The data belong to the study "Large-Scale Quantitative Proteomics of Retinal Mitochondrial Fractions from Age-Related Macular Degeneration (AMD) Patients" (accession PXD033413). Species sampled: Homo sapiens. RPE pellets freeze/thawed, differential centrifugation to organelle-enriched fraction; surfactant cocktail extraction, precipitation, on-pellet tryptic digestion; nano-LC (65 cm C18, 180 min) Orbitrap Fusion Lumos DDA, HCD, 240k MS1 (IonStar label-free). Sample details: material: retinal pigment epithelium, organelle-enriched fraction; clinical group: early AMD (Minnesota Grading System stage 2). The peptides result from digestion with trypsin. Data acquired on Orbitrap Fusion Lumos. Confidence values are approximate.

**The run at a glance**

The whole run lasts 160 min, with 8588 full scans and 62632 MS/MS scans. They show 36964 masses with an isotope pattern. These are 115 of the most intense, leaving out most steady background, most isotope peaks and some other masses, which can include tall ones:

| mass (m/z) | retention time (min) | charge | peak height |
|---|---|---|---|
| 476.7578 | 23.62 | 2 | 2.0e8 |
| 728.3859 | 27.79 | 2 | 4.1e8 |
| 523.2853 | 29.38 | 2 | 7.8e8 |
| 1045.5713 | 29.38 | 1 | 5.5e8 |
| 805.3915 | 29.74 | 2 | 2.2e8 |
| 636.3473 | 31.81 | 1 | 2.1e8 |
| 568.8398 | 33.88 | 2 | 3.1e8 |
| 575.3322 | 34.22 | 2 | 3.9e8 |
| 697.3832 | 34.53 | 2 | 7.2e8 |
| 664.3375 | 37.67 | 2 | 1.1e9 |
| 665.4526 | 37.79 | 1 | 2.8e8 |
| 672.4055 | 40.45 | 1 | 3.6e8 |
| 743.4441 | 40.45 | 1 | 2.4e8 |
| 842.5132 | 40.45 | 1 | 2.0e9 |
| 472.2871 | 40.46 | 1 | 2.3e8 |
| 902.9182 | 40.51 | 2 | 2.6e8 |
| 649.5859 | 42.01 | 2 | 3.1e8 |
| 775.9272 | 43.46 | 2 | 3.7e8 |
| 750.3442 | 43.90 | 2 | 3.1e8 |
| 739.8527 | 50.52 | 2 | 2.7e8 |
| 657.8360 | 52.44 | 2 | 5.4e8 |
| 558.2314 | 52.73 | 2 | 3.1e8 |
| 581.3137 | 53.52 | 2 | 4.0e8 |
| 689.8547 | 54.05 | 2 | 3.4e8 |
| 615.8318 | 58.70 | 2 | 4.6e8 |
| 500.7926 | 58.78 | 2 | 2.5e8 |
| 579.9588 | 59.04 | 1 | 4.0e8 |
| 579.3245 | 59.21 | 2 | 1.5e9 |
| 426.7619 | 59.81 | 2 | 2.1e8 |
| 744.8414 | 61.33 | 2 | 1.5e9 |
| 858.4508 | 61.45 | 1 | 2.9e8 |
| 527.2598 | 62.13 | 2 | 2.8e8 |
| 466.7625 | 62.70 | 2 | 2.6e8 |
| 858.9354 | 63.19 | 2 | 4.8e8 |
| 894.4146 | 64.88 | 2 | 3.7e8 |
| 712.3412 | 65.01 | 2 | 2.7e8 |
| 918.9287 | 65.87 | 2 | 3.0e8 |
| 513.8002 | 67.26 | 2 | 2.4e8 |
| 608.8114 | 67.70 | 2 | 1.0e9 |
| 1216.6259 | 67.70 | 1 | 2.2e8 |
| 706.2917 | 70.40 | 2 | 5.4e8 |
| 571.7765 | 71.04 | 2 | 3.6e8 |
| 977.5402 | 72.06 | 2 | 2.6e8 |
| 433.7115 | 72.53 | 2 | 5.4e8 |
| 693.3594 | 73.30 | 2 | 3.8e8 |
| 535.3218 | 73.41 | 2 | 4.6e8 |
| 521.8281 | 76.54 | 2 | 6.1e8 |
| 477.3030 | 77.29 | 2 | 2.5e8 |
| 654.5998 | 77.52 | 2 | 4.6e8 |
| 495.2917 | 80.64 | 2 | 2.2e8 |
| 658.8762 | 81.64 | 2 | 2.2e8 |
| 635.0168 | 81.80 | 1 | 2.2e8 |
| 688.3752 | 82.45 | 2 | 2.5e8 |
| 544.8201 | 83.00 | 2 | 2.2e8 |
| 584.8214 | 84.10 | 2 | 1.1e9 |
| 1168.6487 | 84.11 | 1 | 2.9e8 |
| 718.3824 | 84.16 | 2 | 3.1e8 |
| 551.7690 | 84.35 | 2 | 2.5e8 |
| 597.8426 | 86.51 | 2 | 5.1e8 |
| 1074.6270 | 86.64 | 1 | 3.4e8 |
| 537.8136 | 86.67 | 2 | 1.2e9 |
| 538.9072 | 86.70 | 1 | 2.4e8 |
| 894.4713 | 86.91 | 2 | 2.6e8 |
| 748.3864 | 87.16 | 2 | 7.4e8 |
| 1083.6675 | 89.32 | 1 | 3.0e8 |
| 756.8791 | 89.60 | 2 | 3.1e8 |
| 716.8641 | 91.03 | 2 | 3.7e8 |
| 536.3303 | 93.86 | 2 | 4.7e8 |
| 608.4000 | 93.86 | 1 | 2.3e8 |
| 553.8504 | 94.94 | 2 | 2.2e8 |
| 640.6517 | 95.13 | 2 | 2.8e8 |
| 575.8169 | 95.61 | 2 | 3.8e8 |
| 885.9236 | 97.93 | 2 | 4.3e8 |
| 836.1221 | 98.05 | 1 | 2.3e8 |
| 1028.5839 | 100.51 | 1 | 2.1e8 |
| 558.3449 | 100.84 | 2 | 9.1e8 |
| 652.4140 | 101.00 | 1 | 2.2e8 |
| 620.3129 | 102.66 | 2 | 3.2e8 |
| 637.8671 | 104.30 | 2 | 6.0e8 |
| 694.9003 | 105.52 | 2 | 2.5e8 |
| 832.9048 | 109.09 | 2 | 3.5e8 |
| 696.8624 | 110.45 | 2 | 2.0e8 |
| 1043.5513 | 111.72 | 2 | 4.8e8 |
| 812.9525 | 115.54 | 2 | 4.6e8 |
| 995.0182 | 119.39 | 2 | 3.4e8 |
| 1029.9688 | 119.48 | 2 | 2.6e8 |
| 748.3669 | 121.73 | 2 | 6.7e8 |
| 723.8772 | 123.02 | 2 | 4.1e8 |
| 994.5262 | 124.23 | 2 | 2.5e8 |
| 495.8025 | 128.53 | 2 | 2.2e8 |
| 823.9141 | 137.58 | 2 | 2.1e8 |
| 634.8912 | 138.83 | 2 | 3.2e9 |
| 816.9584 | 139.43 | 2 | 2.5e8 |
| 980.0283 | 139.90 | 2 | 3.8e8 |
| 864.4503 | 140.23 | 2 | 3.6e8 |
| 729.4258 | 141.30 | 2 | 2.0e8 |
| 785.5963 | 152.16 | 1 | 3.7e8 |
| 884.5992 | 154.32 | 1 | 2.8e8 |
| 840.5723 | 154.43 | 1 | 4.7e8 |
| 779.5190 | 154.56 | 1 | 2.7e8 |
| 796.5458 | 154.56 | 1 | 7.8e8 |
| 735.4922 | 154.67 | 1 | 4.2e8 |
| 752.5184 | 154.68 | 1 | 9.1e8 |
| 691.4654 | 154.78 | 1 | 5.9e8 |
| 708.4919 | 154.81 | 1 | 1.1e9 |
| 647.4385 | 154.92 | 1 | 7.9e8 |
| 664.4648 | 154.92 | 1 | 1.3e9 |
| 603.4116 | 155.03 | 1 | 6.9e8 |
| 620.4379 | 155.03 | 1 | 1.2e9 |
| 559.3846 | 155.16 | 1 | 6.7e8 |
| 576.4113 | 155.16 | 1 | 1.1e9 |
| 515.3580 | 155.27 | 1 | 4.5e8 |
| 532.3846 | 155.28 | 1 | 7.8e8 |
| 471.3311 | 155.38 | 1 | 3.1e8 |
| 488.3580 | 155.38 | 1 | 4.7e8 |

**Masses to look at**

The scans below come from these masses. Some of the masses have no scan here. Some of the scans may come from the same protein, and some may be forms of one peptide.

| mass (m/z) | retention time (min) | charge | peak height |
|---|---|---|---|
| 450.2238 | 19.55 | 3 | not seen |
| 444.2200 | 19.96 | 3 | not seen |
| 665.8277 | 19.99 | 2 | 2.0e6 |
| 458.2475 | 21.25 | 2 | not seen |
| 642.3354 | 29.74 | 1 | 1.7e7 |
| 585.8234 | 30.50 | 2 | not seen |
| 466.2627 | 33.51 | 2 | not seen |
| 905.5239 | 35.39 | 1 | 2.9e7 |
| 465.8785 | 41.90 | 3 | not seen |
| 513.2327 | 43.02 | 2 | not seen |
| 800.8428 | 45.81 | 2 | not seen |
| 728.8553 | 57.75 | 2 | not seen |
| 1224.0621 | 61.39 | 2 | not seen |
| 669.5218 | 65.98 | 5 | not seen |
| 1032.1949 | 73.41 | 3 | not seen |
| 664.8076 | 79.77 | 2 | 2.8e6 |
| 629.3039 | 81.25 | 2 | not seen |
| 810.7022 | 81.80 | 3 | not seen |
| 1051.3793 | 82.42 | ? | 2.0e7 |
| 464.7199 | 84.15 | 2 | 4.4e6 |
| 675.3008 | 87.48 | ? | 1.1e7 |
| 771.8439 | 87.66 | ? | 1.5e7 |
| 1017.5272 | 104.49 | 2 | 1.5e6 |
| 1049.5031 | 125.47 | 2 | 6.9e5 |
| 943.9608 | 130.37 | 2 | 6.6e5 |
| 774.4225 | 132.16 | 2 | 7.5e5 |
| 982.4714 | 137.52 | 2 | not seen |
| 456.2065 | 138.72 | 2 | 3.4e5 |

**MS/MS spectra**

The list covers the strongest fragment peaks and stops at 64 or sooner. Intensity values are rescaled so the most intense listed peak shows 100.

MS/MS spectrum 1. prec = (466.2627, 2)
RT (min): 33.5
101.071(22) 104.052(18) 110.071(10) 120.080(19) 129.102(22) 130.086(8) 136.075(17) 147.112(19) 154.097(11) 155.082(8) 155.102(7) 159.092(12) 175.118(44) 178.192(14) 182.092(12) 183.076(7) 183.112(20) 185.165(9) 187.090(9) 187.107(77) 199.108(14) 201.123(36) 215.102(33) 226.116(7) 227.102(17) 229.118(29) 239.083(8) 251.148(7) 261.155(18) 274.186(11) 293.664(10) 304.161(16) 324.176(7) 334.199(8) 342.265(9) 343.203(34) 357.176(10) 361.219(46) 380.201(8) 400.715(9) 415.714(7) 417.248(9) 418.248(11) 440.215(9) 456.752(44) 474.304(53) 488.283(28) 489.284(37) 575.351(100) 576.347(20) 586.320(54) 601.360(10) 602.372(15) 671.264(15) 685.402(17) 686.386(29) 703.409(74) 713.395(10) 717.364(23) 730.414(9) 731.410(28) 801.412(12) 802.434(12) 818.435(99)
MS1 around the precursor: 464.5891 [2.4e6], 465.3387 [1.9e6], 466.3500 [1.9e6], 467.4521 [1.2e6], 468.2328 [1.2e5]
Hits: {"LDQTLSVR": "99%"}
From: GH3 domain-containing protein (GHDC, Q8N2G8)
Fragment annotation: 575.351 y5, 818.435 y7, 187.107 int SV, 703.409 y6, 474.304 y4, 361.219 y3, 175.118 y1, 201.123 a2, 229.118 b2, 686.386 y6-NH3, 101.071 Imm-Q, 685.402 y6-H2O, 801.412 y7-NH3, 274.186 y2, 357.176 b3, 400.715 y7-H2O++, 440.215 b4-H2O

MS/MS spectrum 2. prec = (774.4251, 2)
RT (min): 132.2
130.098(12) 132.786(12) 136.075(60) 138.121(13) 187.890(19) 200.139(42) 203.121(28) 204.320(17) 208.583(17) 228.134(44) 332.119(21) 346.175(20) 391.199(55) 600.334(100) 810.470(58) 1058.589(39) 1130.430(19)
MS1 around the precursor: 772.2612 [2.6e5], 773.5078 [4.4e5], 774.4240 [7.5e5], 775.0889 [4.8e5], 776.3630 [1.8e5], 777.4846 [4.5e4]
Hits: {"NLYVTFPIPDLQK": "90%"}
From: Insulin-degrading enzyme (IDE, P14735)
Fragment annotation: 600.334 y5, 136.075 Imm-Y, 810.470 y7, 391.199 b3, 228.134 b2, 200.139 a2, 1058.589 y9, 346.175 int TFP

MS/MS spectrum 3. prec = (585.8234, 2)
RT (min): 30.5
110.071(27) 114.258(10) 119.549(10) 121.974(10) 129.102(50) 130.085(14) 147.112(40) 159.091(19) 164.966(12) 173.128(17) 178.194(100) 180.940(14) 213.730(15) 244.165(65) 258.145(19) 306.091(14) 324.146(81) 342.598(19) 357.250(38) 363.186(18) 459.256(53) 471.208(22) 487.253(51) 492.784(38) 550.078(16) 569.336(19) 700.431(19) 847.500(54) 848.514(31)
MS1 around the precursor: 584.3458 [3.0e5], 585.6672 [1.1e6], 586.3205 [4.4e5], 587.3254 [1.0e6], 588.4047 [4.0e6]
Hits: {"WHFIKPTNK": "99%"}
From: RELT-like protein 1 (RELL1, Q8IUW5)
Fragment annotation: 324.146 b2, 847.500 y7, 459.256 y4, 129.102 y1-H2O, 147.112 y1, 492.784 y8++, 110.071 Imm-H, 471.208 b3, 700.431 y6, 159.091 Imm-W, 569.336 y5-H2O, 130.085 y1-NH3

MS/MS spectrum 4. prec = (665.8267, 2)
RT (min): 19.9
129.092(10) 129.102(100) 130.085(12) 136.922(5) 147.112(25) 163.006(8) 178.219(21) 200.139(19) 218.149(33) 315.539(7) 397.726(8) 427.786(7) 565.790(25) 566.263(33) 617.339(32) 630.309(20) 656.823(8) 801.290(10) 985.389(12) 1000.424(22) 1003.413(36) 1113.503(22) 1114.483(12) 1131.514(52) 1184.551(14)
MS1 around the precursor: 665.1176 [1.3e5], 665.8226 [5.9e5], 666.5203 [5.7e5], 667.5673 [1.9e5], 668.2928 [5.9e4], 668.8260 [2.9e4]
Hits: {"AKKD(-18.01)DTDDEIAK": "20%", "AKKDD(-18.01)TDDEIAK": "20%", "AKKDDTD(-18.01)DEIAK": "20%", "AKKDDTDD(-18.01)EIAK": "20%"}
From: Calnexin (CANX, P27824), if the peptide is right
Fragment annotation (first sequence): 129.102 y1-H2O, 1131.514 y10, 1003.413 y9, 566.263 y10++, 218.149 y2, 147.112 y1, 1000.424 b9, 1113.503 b10, 630.309 y11++, 200.139 b2, 1184.551 b11, 1114.483 y10-NH3, 130.085 y1-NH3, 656.823 precursor-H2O++

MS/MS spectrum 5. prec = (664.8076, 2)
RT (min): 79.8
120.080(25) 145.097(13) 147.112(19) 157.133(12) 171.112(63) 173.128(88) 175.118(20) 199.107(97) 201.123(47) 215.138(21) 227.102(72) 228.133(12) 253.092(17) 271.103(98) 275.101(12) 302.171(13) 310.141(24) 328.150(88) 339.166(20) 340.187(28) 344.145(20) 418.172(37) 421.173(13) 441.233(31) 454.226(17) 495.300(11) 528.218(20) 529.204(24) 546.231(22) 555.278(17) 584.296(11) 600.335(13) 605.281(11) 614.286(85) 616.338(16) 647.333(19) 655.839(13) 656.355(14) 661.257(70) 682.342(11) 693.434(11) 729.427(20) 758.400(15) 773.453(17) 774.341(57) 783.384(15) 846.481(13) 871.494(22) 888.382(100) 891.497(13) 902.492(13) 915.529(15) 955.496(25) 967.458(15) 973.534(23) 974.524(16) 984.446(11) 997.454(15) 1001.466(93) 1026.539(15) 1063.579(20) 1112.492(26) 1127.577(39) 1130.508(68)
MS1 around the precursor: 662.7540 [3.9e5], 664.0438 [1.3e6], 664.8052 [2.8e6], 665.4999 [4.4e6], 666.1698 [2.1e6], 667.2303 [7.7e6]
Hits: {"TPELNLDQFHD": "99%"}
From: Calnexin (CANX, P27824)
Fragment annotation: 888.382 y7, 271.103 y2, 199.107 b2, 1001.466 y8, 328.150 b3, 614.286 y10++, 227.102 int PE, 661.257 y5, 1130.508 y9, 171.112 a2, 774.341 y6, 418.172 y3, 441.233 b4, 340.187 int PEL, 1112.492 y9-H2O, 120.080 Imm-F, 310.141 b3-H2O, 529.204 y4-NH3, 546.231 y4, 528.218 y4-H2O, 253.092 y2-H2O, 454.226 int PELN, 555.278 b5, 783.384 b7, 228.133 int LN, 984.446 y8-NH3, 605.281 y10-H2O++, 682.342 int PELNLD

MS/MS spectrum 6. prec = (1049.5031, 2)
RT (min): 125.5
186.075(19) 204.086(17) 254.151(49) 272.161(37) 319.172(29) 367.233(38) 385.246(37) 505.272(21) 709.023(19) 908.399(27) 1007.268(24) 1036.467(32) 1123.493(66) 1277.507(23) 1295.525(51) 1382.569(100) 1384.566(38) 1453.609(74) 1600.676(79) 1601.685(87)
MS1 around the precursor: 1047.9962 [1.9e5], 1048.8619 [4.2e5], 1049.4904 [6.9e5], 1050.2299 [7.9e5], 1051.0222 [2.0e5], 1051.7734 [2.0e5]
Hits: {"GLTLLFASGDSGAGC(+57.02)WSVSGR": "99%"}
From: Tripeptidyl-peptidase 1 (TPP1, O14773)
Fragment annotation: 1382.569 y14, 1601.685 y16 iso1, 1600.676 y16, 1453.609 y15, 1123.493 y11, 1295.525 y13, 254.151 b3-H2O, 367.233 b4-H2O, 385.246 b4, 272.161 b3, 1036.467 y10, 319.172 y3, 908.399 y8, 505.272 y5

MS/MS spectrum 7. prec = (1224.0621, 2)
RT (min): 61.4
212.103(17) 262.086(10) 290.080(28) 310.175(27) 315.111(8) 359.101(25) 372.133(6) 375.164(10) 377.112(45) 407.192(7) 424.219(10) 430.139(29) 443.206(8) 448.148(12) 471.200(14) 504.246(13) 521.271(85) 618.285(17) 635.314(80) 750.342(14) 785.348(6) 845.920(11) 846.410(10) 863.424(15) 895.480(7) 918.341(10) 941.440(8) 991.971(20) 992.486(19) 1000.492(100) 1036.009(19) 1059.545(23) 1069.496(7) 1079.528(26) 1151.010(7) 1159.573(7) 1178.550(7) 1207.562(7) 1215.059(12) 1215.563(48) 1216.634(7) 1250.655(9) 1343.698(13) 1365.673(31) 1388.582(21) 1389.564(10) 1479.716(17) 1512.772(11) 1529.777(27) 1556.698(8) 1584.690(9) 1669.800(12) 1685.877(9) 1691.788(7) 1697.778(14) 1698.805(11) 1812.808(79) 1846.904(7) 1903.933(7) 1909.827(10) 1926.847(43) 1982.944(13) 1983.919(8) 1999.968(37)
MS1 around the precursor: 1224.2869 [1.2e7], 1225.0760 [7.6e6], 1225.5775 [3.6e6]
Hits: {"C(+57.02)ESAPGC(+57.02)GVWQRPVIDNPNYK": "99%"}
From: Calnexin (CANX, P27824)
Fragment annotation: 1000.492 y17++, 521.271 y4, 635.314 y5, 1812.808 b16, 377.112 b3, 1926.847 b17, 1999.968 y17, 430.139 b4-H2O, 290.080 b2, 1529.777 y12, 310.175 y2, 1079.528 y19++, 359.101 b3-H2O, 1059.545 y9, 1388.582 b12, 991.971 y17-NH3++, 1036.009 y18++, 618.285 y5-NH3, 212.103 int NP, 863.424 y7, 750.342 y6, 471.200 int PGC(+57.02)GV, 1697.778 b15, 1982.944 y17-NH3, 504.246 y4-NH3, 1343.698 y11, 448.148 b4, 1215.059 precursor-H2O++, 1669.800 a15, 918.341 b9, 375.164 int PNY, 262.086 a2, 424.219 y3, 1909.827 b17-NH3, 1685.877 y14, 1584.690 b14, 315.111 int PGC(+57.02), 1556.698 a14, 1151.010 b20++, 407.192 y3-NH3, 372.133 int PGC(+57.02)G

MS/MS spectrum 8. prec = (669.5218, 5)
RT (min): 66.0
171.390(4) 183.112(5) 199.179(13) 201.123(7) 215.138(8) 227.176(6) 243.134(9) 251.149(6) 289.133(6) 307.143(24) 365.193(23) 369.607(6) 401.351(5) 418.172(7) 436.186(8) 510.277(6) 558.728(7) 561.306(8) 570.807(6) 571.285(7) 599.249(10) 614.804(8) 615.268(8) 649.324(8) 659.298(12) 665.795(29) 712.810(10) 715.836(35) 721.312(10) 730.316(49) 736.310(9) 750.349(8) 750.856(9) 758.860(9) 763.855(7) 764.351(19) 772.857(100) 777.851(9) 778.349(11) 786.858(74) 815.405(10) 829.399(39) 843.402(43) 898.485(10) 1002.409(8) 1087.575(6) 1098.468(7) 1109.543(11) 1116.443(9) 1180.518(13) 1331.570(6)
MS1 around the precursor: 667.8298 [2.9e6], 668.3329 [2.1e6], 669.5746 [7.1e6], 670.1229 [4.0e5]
Hits: not identified
Part of the spectrum fits: LNHPVTHVDQSSDNIIIETLNHEHYEC(+57.02)K, 5+, precursor 669.32. Ions: 307.143 y2, 365.193 b3, 436.186 y3, 599.249 y4, 736.310 y5, 898.485 b8, 1002.409 y7

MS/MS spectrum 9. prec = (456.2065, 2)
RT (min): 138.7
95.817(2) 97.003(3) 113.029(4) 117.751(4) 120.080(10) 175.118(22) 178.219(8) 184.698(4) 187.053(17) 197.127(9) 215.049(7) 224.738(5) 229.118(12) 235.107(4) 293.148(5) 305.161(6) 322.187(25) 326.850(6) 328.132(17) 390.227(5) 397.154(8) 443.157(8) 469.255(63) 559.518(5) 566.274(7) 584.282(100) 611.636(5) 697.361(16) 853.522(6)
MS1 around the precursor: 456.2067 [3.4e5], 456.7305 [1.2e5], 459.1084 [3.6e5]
Hits: {"C(+39.99)ALDFFR": "75%"}
From: NADH dehydrogenase [ubiquinone] 1 alpha subcomplex subunit 8 (NDUFA8, P51970), if the peptide is right
Fragment annotation: 584.282 y4, 469.255 y3, 322.187 y2, 175.118 y1, 328.132 b3, 187.053 a2, 697.361 y5, 229.118 int LD, 120.080 Imm-F, 443.157 b4, 566.274 y4-H2O, 215.049 b2, 305.161 y2-NH3

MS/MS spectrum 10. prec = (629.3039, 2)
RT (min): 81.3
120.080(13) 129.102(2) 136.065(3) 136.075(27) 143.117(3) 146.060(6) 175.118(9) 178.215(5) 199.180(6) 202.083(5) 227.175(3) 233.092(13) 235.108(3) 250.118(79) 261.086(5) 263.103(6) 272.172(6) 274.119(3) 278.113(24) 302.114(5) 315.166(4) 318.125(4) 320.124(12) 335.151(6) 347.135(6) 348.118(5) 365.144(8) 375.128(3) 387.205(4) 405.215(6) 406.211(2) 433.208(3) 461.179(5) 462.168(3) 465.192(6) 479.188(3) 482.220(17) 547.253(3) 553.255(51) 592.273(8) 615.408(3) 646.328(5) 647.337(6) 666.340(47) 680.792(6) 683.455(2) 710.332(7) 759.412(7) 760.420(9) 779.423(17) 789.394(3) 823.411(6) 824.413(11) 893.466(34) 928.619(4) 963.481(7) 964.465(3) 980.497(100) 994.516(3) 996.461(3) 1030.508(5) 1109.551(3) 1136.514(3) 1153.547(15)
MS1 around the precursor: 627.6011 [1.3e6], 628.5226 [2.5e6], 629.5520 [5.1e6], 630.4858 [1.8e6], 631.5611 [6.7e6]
Hits: {"NYSNLLAFC(+57.02)R": "99%"}
From: Metaxin-2 (MTX2, O75431)
Fragment annotation: 980.497 y8, 250.118 a2, 553.255 y4, 666.340 y5, 893.466 y7, 136.075 Imm-Y, 278.113 b2, 779.423 y6, 482.220 y3, 120.080 Imm-F, 175.118 y1, 365.144 b3, 592.273 b5, 963.481 y8-NH3, 199.180 int LL-CO, 347.135 b3-H2O, 335.151 y2, 465.192 y3-NH3, 261.086 b2-NH3, 461.179 b4-H2O, 348.118 b3-NH3, 202.083 int SN, 318.125 y2-NH3, 315.166 int SNL, 479.188 b4, 227.175 int LL
Another precursor seems to contribute: FDGILGM(+15.99)AYPR, 2+, precursor 628.31. Ions: 263.103 b2, 272.172 y2, 320.124 b3, 433.208 b4, 710.332 y6, 823.411 y7

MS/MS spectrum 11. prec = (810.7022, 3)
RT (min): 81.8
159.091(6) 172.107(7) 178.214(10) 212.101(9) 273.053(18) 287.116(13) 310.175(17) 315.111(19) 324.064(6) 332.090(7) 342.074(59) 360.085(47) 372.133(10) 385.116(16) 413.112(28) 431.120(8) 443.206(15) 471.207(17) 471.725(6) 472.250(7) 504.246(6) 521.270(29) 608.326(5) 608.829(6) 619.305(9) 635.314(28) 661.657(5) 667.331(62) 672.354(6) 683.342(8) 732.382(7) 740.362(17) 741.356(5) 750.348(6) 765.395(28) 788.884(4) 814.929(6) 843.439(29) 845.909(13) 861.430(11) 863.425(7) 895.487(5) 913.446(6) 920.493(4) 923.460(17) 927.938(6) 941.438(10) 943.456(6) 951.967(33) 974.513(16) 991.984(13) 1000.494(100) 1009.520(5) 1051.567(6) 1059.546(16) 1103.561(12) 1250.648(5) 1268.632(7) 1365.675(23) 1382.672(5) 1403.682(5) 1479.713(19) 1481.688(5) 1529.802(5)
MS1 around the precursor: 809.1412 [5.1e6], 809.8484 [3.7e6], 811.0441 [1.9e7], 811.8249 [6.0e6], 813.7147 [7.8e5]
Compared with scan 7, this peptide measures about 17.02 Da lighter. The peaks in common include that scan's y2, y4, y5, y6, y7, y9 and y17++. Shifted by that mass: that scan's b2 to 273.053, b3 to 360.085, b4 to 431.120.
Hits: {"C(+39.99)ESAPGC(+57.02)GVWQRPVIDNPNYK": "75%"}
From: Calnexin (CANX, P27824), if the peptide is right
Fragment annotation: 1000.494 y17++, 342.074 b3-H2O, 360.085 b3, 951.967 y16++, 521.270 y4, 843.439 y14++, 765.395 y12++, 413.112 b4-H2O, 635.314 y5, 315.111 int PGC(+57.02), 273.053 b2, 310.175 y2, 923.460 y15++, 1059.546 y9, 991.984 y17-NH3++, 372.133 int PGC(+57.02)G, 212.101 int NP, 431.120 b4, 332.090 a3, 863.425 y7, 504.246 y4-NH3, 814.929 y13++, 159.091 Imm-W, 750.348 y6, 672.354 y11++, 608.829 y10++ iso1, 943.456 y16-NH3++, 608.326 y10++

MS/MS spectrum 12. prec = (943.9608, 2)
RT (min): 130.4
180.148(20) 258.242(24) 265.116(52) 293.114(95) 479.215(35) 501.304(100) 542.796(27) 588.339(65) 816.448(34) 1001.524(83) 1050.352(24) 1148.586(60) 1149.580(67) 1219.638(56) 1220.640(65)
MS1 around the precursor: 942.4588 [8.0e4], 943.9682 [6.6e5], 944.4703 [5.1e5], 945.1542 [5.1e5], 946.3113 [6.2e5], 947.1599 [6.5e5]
Hits: {"YEFDLAFGQLDSPGSLK": "90%"}
From: Inositol 1,4,5-trisphosphate receptor-interacting protein (ITPRIP, Q8IWB1)
Fragment annotation: 501.304 y5, 293.114 b2, 1001.524 y10, 1149.580 y11 iso1, 1220.640 y12 iso1, 588.339 y6, 1148.586 y11, 1219.638 y12, 265.116 a2, 816.448 y8

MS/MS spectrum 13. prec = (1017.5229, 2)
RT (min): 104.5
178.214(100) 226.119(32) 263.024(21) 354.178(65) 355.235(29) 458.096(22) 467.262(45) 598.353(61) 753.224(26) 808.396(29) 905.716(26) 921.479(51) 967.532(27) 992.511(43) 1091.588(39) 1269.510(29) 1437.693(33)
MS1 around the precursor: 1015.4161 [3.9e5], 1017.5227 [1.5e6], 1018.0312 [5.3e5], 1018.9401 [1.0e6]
Hits: {"GVDHLTNAIAVC(+57.02)GQPQQLL": "90%"}
From: Mitochondrial import receptor subunit TOM20 homolog (TOMM20, Q15388)
Fragment annotation: 354.178 int QPQ, 598.353 y5, 921.479 b9, 467.262 int PQQL, 992.511 b10, 1091.588 b11, 808.396 b8, 355.235 y3-H2O

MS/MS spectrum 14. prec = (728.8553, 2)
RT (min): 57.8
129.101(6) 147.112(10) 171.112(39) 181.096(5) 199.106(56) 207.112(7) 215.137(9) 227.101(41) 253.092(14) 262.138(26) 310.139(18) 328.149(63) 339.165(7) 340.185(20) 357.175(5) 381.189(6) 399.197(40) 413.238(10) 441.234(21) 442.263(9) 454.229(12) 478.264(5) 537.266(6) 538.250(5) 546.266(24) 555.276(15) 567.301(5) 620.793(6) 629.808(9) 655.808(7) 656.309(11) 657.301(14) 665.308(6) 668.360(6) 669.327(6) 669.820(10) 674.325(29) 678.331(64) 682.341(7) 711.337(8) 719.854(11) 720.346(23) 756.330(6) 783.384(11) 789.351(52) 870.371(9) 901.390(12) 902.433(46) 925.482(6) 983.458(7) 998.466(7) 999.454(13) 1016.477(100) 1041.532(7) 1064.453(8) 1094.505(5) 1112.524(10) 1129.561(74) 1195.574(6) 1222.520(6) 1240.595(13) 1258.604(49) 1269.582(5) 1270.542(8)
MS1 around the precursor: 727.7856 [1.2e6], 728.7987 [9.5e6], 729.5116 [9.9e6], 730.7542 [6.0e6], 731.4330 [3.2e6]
Against scan 5, the neutral mass is about 128.10 Da heavier. Recurring here: scan 5's b2, b3, b4, b5 and b7. Moved by the same mass: that scan's y2 to 399.197 (y3 here), y3 to 546.266 (y4 here), y4 to 674.325 (y5 here), y5 to 789.351 (y6 here), y6 to 902.433 (y7 here).
Hits: {"TPELNLDQFHDK": "99%"}
From: Calnexin (CANX, P27824)
Fragment annotation: 1016.477 y8, 1129.561 y9, 678.331 y11++, 328.149 b3, 199.106 b2, 789.351 y6, 1258.604 y10, 902.433 y7, 227.101 int PE, 399.197 y3, 171.112 a2, 674.325 y5, 262.138 y2, 546.266 y4, 720.346 precursor-NH3++, 441.234 b4, 340.185 int PEL, 310.139 b3-H2O, 555.276 b5, 253.092 int HD, 657.301 y5-NH3, 999.454 y8-NH3, 1240.595 y10-H2O, 454.229 int PELN, 783.384 b7, 719.854 precursor-H2O++, 656.309 y5-H2O, 147.112 y1, 669.820 y11-NH3++, 413.238 a4, 629.808 y10++, 655.808 b11++, 998.466 y8-H2O, 339.165 int ELN-H2O, 682.341 int PELNLD, 1195.574 b10, 668.360 b6, 381.189 y3-H2O, 669.327 y11-H2O++, 129.101 y1-H2O, 537.266 b5-H2O, 181.096 b2-H2O, 538.250 b5-NH3, 357.175 int ELN

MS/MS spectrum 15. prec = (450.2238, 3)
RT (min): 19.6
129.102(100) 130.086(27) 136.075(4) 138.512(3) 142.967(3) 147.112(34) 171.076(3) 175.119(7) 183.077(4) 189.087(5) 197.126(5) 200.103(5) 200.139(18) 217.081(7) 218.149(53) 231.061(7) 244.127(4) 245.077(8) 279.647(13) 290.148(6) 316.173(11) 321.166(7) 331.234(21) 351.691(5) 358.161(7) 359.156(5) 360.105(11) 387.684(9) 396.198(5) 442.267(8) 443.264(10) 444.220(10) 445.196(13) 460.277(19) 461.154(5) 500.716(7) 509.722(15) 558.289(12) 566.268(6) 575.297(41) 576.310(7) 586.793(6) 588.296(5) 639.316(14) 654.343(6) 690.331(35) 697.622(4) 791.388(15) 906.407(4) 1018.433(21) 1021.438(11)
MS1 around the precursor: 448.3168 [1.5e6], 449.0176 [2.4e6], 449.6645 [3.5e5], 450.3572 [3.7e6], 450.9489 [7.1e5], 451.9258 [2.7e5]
Hits: {"AKKDDTDDEIAK": "99%"}
From: Calnexin (CANX, P27824)
Fragment annotation: 129.102 y1-H2O, 218.149 y2, 575.297 y5, 690.331 y6, 147.112 y1, 130.086 y1-NH3, 331.234 y3, 1018.433 b9, 460.277 y4, 200.139 b2, 509.722 b9++, 791.388 y7, 639.316 y11++, 445.196 b8++, 279.647 b5++, 558.289 b5, 360.105 int DDE, 1021.438 y9, 443.264 b4, 444.220 precursor-H2O+++, 387.684 b7++, 245.077 int DE, 442.267 y4-H2O, 231.061 int DD, 358.161 int DEI, 217.081 int DT, 500.716 b9-H2O++, 321.166 b6-H2O++, 566.268 b10++, 359.156 int KDD, 396.198 y7++, 461.154 int TDDE, 189.087 int DT-CO, 906.407 y8, 244.127 int KD

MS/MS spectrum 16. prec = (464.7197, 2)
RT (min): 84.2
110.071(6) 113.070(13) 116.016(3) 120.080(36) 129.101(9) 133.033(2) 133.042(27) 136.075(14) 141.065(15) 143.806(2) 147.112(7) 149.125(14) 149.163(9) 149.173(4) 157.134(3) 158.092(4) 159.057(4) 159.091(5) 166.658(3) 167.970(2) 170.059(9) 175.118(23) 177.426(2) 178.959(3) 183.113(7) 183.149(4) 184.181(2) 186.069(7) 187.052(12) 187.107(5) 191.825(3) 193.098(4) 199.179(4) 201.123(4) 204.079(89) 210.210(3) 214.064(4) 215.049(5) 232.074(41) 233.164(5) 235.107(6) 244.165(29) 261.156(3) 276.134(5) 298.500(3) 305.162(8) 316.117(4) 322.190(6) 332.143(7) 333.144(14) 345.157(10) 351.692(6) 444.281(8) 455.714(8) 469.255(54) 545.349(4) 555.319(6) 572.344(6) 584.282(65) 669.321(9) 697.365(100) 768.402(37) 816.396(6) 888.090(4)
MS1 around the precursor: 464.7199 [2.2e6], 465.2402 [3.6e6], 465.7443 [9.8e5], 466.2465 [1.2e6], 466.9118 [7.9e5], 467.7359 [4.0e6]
Hits: {"C(+57.02)ALDFFR": "99%"}
From: NADH dehydrogenase [ubiquinone] 1 alpha subcomplex subunit 8 (NDUFA8, P51970)
Fragment annotation: 697.365 y5, 204.079 a2, 584.282 y4, 469.255 y3, 232.074 b2, 768.402 y6, 120.080 Imm-F, 133.042 a1, 175.118 y1, 345.157 b3, 455.714 precursor-H2O++, 305.162 y2-NH3, 322.190 y2, 158.092 y1-NH3, 214.064 b2-H2O

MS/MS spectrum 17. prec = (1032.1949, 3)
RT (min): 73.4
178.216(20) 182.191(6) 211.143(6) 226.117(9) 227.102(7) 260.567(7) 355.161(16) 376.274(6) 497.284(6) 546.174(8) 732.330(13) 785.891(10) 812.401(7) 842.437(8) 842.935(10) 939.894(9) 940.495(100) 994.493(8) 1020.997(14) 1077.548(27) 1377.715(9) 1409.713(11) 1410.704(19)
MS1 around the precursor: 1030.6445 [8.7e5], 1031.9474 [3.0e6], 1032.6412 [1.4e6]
Hits: unknown

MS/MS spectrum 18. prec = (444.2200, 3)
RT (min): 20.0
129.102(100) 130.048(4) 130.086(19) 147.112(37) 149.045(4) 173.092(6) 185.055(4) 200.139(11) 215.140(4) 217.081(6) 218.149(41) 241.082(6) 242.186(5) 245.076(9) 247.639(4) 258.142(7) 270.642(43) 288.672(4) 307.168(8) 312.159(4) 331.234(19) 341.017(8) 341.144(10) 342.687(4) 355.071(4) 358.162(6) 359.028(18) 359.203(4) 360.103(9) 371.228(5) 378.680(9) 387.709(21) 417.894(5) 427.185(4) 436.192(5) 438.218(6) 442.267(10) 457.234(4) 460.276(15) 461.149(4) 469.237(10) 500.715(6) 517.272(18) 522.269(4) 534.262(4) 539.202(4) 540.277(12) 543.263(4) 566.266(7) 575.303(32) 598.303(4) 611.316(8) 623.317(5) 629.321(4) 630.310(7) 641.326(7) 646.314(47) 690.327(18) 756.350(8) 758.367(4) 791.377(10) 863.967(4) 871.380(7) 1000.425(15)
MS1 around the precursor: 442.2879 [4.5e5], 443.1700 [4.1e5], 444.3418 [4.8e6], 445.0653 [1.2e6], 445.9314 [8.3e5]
Hits: {"AKKD(-18.01)DTDDEIAK": "45%", "AKKDD(-18.01)TDDEIAK": "45%"}
From: Calnexin (CANX, P27824)
Fragment annotation (first sequence): 129.102 y1-H2O, 270.642 b5++, 218.149 y2, 147.112 y1, 575.303 y5, 130.086 y1-NH3, 331.234 y3, 690.327 y6, 1000.425 b9, 460.276 y4, 540.277 b5, 200.139 b2, 791.377 y7, 469.237 int KKD(-18.01)D, 341.144 int KD(-18.01)D, 442.267 y4-H2O, 245.076 int DE, 360.103 int DDE, 378.680 b7++, 756.350 b7, 641.326 b6, 566.266 y10++, 871.380 b8, 630.310 y11++, 217.081 int DT, 358.162 int DEI, 500.715 b9++, 438.218 precursor-H2O+++, 436.192 b8++, 623.317 b6-H2O, 461.149 int TDDE, 522.269 b5-H2O, 312.159 b6-H2O++, 427.185 b8-H2O++

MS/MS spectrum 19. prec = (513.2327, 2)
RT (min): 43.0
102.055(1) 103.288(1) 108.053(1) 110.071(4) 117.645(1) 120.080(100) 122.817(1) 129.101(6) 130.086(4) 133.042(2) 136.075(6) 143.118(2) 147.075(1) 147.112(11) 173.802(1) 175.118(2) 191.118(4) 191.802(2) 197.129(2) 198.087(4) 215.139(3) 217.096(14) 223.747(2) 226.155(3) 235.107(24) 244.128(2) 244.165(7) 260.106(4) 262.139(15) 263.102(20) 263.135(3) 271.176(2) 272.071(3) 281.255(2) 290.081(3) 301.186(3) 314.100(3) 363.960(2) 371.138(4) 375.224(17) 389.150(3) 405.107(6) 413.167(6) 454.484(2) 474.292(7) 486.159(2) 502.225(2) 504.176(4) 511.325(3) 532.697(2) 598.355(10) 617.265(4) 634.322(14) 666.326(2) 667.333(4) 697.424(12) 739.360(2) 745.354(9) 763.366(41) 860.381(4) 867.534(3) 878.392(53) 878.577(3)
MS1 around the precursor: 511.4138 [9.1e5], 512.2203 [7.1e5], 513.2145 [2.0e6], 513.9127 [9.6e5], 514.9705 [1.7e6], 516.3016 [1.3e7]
Hits: {"FDEC(+57.02)VLDK": "99%"}
From: NADH dehydrogenase [ubiquinone] 1 alpha subcomplex subunit 8 (NDUFA8, P51970)
Fragment annotation: 120.080 Imm-F, 878.392 y7, 763.366 y6, 235.107 a2, 263.102 b2, 375.224 y3, 262.139 y2, 634.322 y5, 147.112 y1, 745.354 y6-H2O, 474.292 y4, 405.107 int DEC(+57.02), 129.101 y1-H2O, 860.381 y7-H2O, 260.106 int C(+57.02)V, 504.176 int DEC(+57.02)V, 130.086 y1-NH3, 371.138 int EC(+57.02)V-H2O, 290.081 int EC(+57.02), 272.071 int EC(+57.02)-H2O, 389.150 int EC(+57.02)V, 244.128 y2-H2O, 133.042 Imm-C(cam), 102.055 Imm-E
Another precursor seems to contribute: GTGIVSAPVPK, 2+, precursor 513.30. Ions: 244.165 y2, 511.325 y5, 598.355 y6, 697.424 y7, 867.534 y9

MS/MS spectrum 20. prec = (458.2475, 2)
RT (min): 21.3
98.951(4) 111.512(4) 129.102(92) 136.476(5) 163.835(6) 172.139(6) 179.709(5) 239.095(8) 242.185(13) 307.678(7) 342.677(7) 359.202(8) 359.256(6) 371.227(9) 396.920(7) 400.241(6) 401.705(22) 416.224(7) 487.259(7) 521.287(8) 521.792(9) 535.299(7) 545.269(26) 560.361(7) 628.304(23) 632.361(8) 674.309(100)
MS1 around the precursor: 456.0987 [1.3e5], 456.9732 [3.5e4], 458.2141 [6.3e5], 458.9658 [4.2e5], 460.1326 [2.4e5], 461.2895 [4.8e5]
Hits: unknown

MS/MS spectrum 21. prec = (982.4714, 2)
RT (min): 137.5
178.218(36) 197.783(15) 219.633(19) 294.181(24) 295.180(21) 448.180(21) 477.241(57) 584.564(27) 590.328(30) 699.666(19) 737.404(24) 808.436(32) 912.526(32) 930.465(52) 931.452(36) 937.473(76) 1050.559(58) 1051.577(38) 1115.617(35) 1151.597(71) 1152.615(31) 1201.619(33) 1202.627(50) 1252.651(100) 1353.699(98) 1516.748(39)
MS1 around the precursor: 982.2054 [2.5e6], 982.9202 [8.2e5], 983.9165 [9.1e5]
Hits: {"FAGGDYTTTIEAFISASGR": "99%"}
From: Bifunctional glutamate/proline--tRNA ligase (EPRS1, P07814)
Fragment annotation: 1252.651 y12, 1353.699 y13, 937.473 y9, 1151.597 y11, 1050.559 y10, 477.241 y5, 1516.748 y14, 808.436 y8, 590.328 y6, 737.404 y7, 448.180 b5

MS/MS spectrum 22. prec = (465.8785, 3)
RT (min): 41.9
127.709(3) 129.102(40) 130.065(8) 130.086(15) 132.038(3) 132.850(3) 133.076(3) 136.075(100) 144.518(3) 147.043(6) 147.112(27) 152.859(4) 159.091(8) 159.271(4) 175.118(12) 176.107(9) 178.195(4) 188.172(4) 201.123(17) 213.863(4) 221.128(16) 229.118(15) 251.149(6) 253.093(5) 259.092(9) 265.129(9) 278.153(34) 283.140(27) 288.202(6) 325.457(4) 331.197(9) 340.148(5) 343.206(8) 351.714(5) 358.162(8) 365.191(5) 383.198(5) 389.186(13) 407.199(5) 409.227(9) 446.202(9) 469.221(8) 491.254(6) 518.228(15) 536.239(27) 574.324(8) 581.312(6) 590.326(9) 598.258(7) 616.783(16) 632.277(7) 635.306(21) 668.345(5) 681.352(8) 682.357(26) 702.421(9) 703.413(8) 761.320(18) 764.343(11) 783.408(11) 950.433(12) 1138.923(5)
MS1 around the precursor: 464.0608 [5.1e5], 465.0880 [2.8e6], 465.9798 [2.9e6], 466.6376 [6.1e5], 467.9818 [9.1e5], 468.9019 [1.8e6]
Hits: {"YD(-18.01)GKWEVEEMK": "85%"}
From: Calnexin (CANX, P27824)
Fragment annotation: 136.075 Imm-Y, 129.102 y1-H2O, 278.153 y2, 147.112 y1, 536.239 y4, 283.140 int D(-18.01)GK, 635.306 y5, 761.320 b6, 201.123 int EV-CO, 616.783 y10++, 130.086 y1-NH3, 518.228 y4-H2O, 229.118 int EV, 389.186 y3-H2O, 950.433 y7, 764.343 y6, 259.092 int EE, 446.202 b4, 358.162 int EVE, 159.091 Imm-W, 469.221 int D(-18.01)GKW, 632.277 b5, 340.148 int EVE-H2O, 407.199 y3

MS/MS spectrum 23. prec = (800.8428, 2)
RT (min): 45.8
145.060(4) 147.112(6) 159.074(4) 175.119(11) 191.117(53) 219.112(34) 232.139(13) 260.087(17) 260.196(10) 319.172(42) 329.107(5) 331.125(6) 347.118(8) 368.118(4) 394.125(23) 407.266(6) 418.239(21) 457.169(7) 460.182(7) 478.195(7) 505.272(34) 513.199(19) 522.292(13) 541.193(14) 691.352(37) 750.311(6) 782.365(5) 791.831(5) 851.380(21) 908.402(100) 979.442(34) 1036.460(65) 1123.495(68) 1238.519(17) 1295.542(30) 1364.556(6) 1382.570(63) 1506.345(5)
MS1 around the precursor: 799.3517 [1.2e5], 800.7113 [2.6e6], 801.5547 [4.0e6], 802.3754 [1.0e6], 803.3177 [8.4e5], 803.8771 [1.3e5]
Against scan 6, this peptide measures about 497.32 Da lighter. Shared peaks include scan 6's y3, y5, y8, y10, y11, y13 and y14.
Hits: {"FASGDSGAGC(+57.02)WSVSGR": "99%"}
From: Tripeptidyl-peptidase 1 (TPP1, O14773)
Fragment annotation: 908.402 y8, 1123.495 y11, 1036.460 y10, 1382.570 y14, 191.117 a2, 319.172 y3, 691.352 y6, 979.442 y9, 505.272 y5, 219.112 b2, 1295.542 y13, 418.239 y4, 851.380 y7, 260.087 int SGD, 1238.519 y12, 232.139 y2, 175.119 y1, 347.118 int C(+57.02)W, 478.195 b5, 460.182 b5-H2O, 1364.556 y14-H2O, 750.311 b9, 331.125 int ASGD, 791.831 precursor-H2O++, 145.060 int SG, 159.074 int AS

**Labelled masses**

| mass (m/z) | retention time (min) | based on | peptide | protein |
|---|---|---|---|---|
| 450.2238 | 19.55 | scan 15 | AKKDDTDDEIAK | CANX |
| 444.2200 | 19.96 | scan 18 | AKKD(-18.01)DTDDEIAK (site uncertain) | CANX |
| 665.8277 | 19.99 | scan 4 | AKKD(-18.01)DTDDEIAK (only a guess) | CANX, if the peptide is right |
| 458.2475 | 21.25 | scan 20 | unknown | - |
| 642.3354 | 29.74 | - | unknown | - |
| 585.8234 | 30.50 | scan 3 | WHFIKPTNK | RELL1 |
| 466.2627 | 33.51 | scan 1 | LDQTLSVR | GHDC |
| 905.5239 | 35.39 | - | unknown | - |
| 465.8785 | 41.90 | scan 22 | YD(-18.01)GKWEVEEMK | CANX |
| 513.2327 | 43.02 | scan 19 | FDEC(+57.02)VLDK | NDUFA8 |
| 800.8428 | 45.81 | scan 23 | FASGDSGAGC(+57.02)WSVSGR | TPP1 |
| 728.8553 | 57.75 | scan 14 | TPELNLDQFHDK | CANX |
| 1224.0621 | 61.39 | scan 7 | C(+57.02)ESAPGC(+57.02)GVWQRPVIDNPNYK | CANX |
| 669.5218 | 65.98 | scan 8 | unknown | - |
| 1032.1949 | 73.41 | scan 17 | unknown | - |
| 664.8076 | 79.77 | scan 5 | TPELNLDQFHD | CANX |
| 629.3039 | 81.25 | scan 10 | NYSNLLAFC(+57.02)R | MTX2 |
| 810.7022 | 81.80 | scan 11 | C(+39.99)ESAPGC(+57.02)GVWQRPVIDNPNYK (uncertain) | CANX, if the peptide is right |
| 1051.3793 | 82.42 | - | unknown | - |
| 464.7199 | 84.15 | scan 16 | C(+57.02)ALDFFR | NDUFA8 |
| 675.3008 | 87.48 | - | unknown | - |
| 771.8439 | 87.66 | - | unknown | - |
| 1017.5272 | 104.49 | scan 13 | GVDHLTNAIAVC(+57.02)GQPQQLL | TOMM20 |
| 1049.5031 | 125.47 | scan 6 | GLTLLFASGDSGAGC(+57.02)WSVSGR | TPP1 |
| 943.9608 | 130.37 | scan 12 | YEFDLAFGQLDSPGSLK | ITPRIP |
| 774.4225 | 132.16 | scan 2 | NLYVTFPIPDLQK | IDE |
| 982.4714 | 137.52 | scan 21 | FAGGDYTTTIEAFISASGR | EPRS1 |
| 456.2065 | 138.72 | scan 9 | C(+39.99)ALDFFR (uncertain) | NDUFA8, if the peptide is right |

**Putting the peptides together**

- Scans 5, 7, 14, 15, 18 and 22: 5 peptides of Calnexin (CANX, P27824). These scans cover residues 88-110, 171-182 and 360-380 of its 592 residues. Scans 4 and 11 may belong here too.
- Scans 6 and 23: 2 peptides of Tripeptidyl-peptidase 1 (TPP1, O14773). These scans cover residues 351-371 of its 563 residues.
- Scans 16 and 19: 2 peptides of NADH dehydrogenase [ubiquinone] 1 alpha subcomplex subunit 8 (NDUFA8, P51970). These scans cover residues 66-72 and 107-114 of its 172 residues. Scan 9 may belong here too.